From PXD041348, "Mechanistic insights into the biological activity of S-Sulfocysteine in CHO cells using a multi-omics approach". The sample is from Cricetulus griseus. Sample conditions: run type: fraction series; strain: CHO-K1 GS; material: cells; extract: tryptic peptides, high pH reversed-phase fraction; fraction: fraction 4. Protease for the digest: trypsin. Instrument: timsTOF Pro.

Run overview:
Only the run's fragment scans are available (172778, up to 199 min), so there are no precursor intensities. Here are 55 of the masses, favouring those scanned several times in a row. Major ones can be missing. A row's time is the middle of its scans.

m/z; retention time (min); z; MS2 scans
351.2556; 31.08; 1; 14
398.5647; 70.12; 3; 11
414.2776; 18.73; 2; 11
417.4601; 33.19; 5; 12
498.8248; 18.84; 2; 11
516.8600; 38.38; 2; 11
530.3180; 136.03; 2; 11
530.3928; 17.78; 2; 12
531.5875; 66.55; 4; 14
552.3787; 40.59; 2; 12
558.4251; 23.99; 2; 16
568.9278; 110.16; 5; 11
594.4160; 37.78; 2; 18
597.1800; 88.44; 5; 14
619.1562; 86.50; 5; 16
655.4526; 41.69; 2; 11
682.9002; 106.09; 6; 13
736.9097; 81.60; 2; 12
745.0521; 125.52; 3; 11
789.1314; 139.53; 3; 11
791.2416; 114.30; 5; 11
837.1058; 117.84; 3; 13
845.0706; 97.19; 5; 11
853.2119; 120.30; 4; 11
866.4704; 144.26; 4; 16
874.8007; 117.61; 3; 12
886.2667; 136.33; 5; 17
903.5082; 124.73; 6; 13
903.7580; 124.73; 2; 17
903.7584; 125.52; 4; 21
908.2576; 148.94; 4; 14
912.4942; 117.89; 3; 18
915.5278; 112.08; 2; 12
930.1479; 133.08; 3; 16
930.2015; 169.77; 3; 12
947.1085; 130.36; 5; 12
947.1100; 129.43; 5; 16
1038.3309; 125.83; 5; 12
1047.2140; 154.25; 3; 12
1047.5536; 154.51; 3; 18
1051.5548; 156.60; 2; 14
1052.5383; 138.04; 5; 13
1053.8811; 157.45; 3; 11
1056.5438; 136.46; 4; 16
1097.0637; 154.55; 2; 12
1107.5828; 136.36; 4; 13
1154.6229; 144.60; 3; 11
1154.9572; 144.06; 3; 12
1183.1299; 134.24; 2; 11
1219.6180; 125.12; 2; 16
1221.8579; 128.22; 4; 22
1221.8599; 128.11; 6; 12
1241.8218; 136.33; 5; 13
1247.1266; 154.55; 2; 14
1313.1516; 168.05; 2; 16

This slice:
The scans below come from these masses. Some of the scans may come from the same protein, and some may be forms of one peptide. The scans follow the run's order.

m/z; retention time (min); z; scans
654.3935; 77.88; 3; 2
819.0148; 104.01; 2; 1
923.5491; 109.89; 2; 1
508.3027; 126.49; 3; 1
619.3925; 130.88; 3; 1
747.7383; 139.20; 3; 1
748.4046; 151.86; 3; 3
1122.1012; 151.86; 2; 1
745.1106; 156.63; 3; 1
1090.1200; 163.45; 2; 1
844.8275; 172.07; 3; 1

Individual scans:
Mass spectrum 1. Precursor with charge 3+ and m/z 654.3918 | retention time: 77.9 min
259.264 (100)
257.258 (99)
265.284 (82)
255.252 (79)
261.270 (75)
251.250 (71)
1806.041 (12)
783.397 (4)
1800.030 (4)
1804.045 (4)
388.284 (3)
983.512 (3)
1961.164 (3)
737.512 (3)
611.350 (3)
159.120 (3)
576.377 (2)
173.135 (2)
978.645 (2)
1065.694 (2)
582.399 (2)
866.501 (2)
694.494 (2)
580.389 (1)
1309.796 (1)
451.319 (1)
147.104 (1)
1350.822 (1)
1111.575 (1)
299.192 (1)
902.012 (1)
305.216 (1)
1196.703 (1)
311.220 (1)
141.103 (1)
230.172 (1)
Fragment matches: y1 = 451.319 | y2 = 611.350 | y4 = 783.397 | y6 = 983.512 | y7 = 1111.575 | b1 = 737.512 | b4 = 1065.694 | b7 = 1350.822 | parent = 1961.164 | whole tag = 305.216
Ranked matches: {"[TMTpro]-K[TMTpro]IQSLGDC[Carbamidomethyl]K[TMTpro]": "highly likely, 90%"}
Protein: Alanine--tRNA ligase (Aars1, G3IG23)

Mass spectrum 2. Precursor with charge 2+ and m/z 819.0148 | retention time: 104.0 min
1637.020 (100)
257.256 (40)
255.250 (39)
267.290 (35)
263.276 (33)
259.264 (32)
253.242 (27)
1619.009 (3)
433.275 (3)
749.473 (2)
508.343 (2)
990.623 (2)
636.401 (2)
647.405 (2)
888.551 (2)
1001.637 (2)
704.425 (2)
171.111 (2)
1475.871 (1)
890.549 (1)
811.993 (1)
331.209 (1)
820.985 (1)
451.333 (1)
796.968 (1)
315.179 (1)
Fragment matches: y2 = 508.343 | y3 = 636.401 | y4 = 749.473 | y7 = 990.623 | b1 = 433.275 | b3 = 647.405 | b4 = 704.425 | b6 = 888.551 | b7 = 1001.637 | parent = 1637.020
Ranked matches: {"[TMTpro]-QTIGLALQGK[TMTpro]": "highly likely, 90%"}
Protein: ATP-dependent RNA helicase (Ddx10, G3HFP5)

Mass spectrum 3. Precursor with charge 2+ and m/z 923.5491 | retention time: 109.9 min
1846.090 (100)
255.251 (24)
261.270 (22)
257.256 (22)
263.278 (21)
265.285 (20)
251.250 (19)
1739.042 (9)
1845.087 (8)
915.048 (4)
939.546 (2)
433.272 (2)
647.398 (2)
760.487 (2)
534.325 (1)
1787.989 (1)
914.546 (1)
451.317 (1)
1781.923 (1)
Fragment matches: y1 = 451.317 | y6 = 939.546 | b1 = 433.272 | b2 = 534.325 | b3 = 647.398 | b4 = 760.487 | parent-H2O++ = 914.546 | parent-NH3++ = 915.048 | parent = 1846.090
Ranked matches: {"[TMTpro]-QTLLFSATQTK[TMTpro]": "highly likely, 90%"}
Protein: ATP-dependent RNA helicase (Ddx10, G3HFP5)

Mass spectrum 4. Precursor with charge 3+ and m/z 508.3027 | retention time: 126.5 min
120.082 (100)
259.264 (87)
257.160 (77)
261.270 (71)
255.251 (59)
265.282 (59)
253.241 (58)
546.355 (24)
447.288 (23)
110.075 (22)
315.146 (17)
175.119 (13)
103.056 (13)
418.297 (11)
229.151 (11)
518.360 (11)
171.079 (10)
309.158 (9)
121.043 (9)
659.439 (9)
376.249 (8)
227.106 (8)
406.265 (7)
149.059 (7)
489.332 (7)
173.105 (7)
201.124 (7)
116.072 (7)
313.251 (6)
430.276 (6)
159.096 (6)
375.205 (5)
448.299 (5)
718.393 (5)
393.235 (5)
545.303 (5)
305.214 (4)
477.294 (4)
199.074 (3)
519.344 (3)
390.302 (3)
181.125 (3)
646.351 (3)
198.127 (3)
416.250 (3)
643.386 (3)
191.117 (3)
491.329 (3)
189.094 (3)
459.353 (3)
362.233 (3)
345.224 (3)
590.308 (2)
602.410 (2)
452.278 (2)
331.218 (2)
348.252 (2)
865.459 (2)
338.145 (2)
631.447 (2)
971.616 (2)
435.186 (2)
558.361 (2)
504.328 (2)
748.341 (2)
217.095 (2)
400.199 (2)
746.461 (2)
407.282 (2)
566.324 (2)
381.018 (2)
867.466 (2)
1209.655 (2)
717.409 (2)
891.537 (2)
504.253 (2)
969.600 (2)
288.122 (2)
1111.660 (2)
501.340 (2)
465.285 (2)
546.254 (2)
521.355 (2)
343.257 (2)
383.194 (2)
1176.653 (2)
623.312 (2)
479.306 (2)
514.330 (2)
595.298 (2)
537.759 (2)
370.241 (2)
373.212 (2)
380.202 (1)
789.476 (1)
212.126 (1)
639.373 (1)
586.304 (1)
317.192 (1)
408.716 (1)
Fragment matches: y1 = 175.119 | y3 = 317.192 | y4 = 430.276 | y5 = 545.303 | y6 = 646.351 | b1 = 376.249 | b2 = 447.288 | b3 = 546.355 | b4 = 659.439 | a1 = 348.252 | a3 = 518.360 | a4 = 631.447 | internal-FATD = 435.186 | immonium F = 120.082 | whole tag = 305.214
Ranked matches: {"[TMTpro]-AAVLFATDIAAR": "almost certain, 99%"}
Protein: ATP-dependent RNA helicase (Ddx10, G3HFP5)

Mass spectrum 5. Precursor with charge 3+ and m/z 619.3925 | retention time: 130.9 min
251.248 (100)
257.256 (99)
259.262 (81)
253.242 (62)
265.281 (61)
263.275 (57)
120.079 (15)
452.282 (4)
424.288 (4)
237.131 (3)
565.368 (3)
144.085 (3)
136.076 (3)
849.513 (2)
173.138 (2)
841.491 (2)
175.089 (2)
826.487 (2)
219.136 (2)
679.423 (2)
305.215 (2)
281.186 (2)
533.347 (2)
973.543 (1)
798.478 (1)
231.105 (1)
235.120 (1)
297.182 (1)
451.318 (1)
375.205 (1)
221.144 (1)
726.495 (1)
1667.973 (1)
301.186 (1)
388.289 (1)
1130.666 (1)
Fragment matches: y1 = 451.318 | b1 = 452.282 | b2 = 565.368 | b3 = 679.423 | b4 = 826.487 | b5 = 973.543 | a1 = 424.288 | a4 = 798.478 | immonium F = 120.079 | whole tag = 305.215
Ranked matches: {"[TMTpro]-FINFFK[TMTpro]K[TMTpro]": "highly likely, 90%"}
Protein: Alanine--tRNA ligase (Aars1, G3IG23)

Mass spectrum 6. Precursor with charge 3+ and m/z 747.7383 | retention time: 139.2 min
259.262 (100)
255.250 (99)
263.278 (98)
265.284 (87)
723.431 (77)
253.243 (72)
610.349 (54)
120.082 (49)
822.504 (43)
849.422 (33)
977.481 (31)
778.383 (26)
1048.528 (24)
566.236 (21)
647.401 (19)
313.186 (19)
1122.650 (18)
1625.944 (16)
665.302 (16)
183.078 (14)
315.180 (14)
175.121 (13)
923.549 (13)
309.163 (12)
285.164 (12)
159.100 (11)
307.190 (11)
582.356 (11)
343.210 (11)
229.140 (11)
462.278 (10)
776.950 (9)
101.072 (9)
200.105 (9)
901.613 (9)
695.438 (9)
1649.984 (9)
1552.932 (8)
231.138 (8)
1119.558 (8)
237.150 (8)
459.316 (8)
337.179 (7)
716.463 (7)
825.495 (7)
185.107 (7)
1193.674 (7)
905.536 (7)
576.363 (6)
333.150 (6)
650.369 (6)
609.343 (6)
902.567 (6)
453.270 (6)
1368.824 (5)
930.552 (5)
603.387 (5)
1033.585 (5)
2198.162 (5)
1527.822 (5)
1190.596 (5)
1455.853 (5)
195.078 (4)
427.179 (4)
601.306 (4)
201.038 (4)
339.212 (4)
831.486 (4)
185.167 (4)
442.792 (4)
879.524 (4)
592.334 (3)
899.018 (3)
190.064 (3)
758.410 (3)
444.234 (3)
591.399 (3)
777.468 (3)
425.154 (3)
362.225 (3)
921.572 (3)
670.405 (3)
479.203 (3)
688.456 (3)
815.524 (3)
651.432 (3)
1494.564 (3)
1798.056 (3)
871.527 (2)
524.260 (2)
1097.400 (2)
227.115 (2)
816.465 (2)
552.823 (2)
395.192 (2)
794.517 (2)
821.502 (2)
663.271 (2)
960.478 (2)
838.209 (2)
Fragment matches: y1 = 175.121 | y4 = 479.203 | y5 = 566.236 | y6 = 665.302 | y6++ = 333.150 | y7 = 778.383 | y8 = 849.422 | y9 = 977.481 | y10 = 1048.528 | y11 = 1119.558 | y12 = 1190.596 | b3 = 610.349 | b4 = 723.431 | b5 = 822.504 | b6 = 923.549 | b8 = 1122.650 | b9 = 1193.674 | b3-H2O = 592.334 | b6-H2O = 905.536 | b7-H2O = 1033.585 | a3 = 582.356 | a4 = 695.438 | internal-QAL = 313.186 | immonium Q = 101.072 | immonium F = 120.082
Ranked matches: {"[TMTpro]-GTFLVTQAAAQALVSSGC[Carbamidomethyl]R": "almost certain, 99%"}
Protein: Estradiol 17-beta-dehydrogenase 8 (I79_013175, G3HQR9)

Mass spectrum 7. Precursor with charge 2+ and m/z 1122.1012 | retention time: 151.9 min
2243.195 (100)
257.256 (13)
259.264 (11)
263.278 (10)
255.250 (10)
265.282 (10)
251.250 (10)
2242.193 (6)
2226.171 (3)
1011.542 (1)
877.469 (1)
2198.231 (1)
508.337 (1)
Fragment matches: y2 = 508.337 | y7 = 1011.542 | b5 = 877.469 | parent = 2243.195
Ranked matches: {"[TMTpro]-ASEWVQQVSGLMDGK[TMTpro]": "about even, 60%", "another sequence or form": "about even, 40%"}
Protein: Alanine--tRNA ligase (Aars1, G3IG23), if the peptide is right

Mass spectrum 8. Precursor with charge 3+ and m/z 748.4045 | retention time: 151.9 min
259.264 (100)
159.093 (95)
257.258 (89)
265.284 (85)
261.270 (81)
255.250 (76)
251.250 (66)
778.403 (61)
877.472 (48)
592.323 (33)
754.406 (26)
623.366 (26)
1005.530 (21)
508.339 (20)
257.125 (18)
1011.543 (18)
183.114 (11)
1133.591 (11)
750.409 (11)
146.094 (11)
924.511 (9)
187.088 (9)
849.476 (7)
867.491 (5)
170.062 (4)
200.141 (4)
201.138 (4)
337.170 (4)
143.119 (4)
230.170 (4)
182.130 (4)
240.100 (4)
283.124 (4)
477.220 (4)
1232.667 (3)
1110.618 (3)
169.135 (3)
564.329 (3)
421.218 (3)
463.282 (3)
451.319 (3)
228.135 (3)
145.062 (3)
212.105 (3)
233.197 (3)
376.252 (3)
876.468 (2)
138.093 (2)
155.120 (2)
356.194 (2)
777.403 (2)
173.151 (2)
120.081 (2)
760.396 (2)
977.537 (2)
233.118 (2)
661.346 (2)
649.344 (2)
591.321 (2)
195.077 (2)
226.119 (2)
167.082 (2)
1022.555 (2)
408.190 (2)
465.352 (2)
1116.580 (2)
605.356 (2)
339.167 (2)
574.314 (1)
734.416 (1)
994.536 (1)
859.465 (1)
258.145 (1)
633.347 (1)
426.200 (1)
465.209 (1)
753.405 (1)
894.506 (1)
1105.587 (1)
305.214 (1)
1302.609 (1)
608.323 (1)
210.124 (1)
Fragment matches: y1 = 451.319 | y2 = 508.339 | y3 = 623.366 | y4 = 754.406 | y5 = 867.491 | y6 = 924.511 | y7 = 1011.543 | y8 = 1110.618 | b1 = 376.252 | b2 = 463.282 | b3 = 592.323 | b4 = 778.403 | b5 = 877.472 | b6 = 1005.530 | b7 = 1133.591 | b8 = 1232.667 | y3-H2O = 605.356 | y5-H2O = 849.476 | b3-H2O = 574.314 | b4-H2O = 760.396 | b5-H2O = 859.465 | a3 = 564.329 | a4 = 750.409 | a6 = 977.537 | a7 = 1105.587 | internal-SGL = 258.145 | internal-VQQ = 356.194 | immonium W = 159.093 | whole tag = 305.214
Ranked matches: {"[TMTpro]-ASEWVQQVSGLMDGK[TMTpro]": "almost certain, 99%"}
Protein: Alanine--tRNA ligase (Aars1, G3IG23)

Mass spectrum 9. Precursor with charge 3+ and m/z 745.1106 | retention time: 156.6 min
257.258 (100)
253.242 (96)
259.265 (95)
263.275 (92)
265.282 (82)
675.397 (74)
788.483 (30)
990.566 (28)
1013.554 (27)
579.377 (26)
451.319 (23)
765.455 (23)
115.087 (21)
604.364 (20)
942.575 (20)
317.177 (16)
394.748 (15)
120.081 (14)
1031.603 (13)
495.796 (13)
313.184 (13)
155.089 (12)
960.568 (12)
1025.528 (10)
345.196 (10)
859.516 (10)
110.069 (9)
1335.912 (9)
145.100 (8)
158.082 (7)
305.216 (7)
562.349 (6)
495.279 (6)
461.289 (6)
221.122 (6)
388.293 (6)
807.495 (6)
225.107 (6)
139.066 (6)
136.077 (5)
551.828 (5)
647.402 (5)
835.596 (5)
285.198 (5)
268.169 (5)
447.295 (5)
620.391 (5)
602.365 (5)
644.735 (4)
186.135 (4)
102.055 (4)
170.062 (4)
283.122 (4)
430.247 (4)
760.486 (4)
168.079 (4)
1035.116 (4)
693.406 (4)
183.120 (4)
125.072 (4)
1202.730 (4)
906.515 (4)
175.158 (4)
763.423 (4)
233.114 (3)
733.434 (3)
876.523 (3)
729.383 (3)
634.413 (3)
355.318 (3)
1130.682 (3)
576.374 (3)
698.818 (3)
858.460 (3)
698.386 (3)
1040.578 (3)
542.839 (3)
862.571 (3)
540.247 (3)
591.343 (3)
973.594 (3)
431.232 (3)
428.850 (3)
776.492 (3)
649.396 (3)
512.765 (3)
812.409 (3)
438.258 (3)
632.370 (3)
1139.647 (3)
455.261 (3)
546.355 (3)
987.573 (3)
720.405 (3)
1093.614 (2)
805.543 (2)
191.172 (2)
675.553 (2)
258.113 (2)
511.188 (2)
Fragment matches: y1 = 451.319 | y2 = 579.377 | y3 = 765.455 | y5 = 990.566 | y7 = 1202.730 | b3 = 604.364 | b4 = 675.397 | b5 = 788.483 | b6 = 859.516 | b7 = 960.568 | b8 = 1031.603 | b9 = 1130.682 | y2-NH3 = 562.349 | a4 = 647.402 | a5 = 760.486 | immonium E = 102.055 | whole tag = 305.216
Ranked matches: {"[TMTpro]-LGEALATAVIPQWQK[TMTpro]": "almost certain, 99%"}
Protein: Alanine--tRNA ligase (Aars1, G3IG23)

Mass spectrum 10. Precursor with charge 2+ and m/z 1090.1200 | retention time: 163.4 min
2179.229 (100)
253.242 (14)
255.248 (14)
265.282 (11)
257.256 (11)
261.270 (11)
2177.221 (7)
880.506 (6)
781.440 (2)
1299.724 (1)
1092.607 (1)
Fragment matches: y8 = 1299.724 | b4 = 781.440 | b5 = 880.506 | parent = 2179.229
Ranked matches: {"[TMTpro]-TDLFVPYFEAIQK[TMTpro]": "about even, 60%", "another sequence or form": "about even, 40%"}
Protein: Alanine--tRNA ligase (Aars1, G3IG23), if the peptide is right

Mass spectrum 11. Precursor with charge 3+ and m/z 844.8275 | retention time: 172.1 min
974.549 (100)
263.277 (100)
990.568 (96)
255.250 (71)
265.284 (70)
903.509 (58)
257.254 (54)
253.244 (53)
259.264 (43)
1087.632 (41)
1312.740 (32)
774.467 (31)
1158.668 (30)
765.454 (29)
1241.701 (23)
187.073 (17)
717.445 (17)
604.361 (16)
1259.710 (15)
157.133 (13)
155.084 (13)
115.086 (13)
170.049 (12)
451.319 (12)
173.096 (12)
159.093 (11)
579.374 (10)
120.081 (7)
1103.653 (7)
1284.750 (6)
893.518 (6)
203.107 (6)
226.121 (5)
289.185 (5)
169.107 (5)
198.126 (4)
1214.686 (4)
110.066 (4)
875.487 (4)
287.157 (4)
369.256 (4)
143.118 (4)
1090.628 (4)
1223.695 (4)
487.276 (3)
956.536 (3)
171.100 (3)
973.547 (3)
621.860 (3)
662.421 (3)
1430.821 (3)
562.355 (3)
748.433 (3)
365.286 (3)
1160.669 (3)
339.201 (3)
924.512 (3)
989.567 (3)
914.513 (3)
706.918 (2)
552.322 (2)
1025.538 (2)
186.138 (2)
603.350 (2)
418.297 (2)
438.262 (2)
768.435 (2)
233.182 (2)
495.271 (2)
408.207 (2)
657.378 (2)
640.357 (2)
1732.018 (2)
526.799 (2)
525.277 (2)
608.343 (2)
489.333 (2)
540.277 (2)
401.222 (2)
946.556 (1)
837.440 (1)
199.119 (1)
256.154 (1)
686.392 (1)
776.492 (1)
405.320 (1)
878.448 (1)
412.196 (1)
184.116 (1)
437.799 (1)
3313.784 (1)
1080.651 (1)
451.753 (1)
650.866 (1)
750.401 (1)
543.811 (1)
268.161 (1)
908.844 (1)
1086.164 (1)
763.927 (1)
Relative to scan 9, this peptide measures about 299.15 Da heavier. The peaks in common include that scan's y1, y2, y3 and y5. Shifted by that mass: scan 9's b3 to 903.509 (b6 here), b4 to 974.549 (b7 here), b5 to 1087.632 (b8 here), b6 to 1158.668 (b9 here), b7 to 1259.710 (b10 here).
Fragment matches: y1 = 451.319 | y2 = 579.374 | y3 = 765.454 | y4 = 893.518 | y5 = 990.568 | y6 = 1103.653 | y6++ = 552.322 | b1 = 418.297 | b2 = 489.333 | b3 = 604.361 | b4 = 717.445 | b5 = 774.467 | b6 = 903.509 | b7 = 974.549 | b8 = 1087.632 | b9 = 1158.668 | b10 = 1259.710 | y2-NH3 = 562.355 | y3-NH3 = 748.433 | y5-NH3 = 973.547 | y5-NH3++ = 487.276 | y6-NH3++ = 543.811 | b7-H2O = 956.536 | b10-H2O = 1241.701 | b11-H2O = 1312.740 | a7 = 946.556 | internal-AD = 187.073 | internal-IPQ = 339.201 | internal-PQW = 412.196 | internal-IPQW = 525.277 | immonium W = 159.093
Ranked matches: {"[TMTpro]-IADLGEALATAVIPQWQK[TMTpro]": "almost certain, 99%"}
Protein: Alanine--tRNA ligase (Aars1, G3IG23)

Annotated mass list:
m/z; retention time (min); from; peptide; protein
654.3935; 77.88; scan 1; [TMTpro]-K[TMTpro]IQSLGDC[Carbamidomethyl]K[TMTpro]; Aars1
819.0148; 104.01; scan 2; [TMTpro]-QTIGLALQGK[TMTpro]; Ddx10
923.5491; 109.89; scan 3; [TMTpro]-QTLLFSATQTK[TMTpro]; Ddx10
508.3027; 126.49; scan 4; [TMTpro]-AAVLFATDIAAR; Ddx10
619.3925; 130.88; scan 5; [TMTpro]-FINFFK[TMTpro]K[TMTpro]; Aars1
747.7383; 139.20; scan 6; [TMTpro]-GTFLVTQAAAQALVSSGC[Carbamidomethyl]R; Estradiol 17-beta-dehydrogenase 8 (G3HQR9)
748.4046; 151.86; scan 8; [TMTpro]-ASEWVQQVSGLMDGK[TMTpro]; Aars1
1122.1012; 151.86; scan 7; [TMTpro]-ASEWVQQVSGLMDGK[TMTpro] (uncertain); Aars1, if the peptide is right
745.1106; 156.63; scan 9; [TMTpro]-LGEALATAVIPQWQK[TMTpro]; Aars1
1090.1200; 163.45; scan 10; [TMTpro]-TDLFVPYFEAIQK[TMTpro] (uncertain); Aars1, if the peptide is right
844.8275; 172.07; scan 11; [TMTpro]-IADLGEALATAVIPQWQK[TMTpro]; Aars1

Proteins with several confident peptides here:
- Scans 1, 5, 8, 9 and 11: 5 peptides of Alanine--tRNA ligase (Aars1, G3IG23). These scans cover residues 14-20, 396-404, 795-812 and 916-930 of its 968 residues. Scans 7 and 10 may belong here too.
- Scans 2, 3 and 4: 3 peptides of ATP-dependent RNA helicase (Ddx10, G3HFP5). These scans cover residues 98-107, 248-258 and 366-377 of its 877 residues.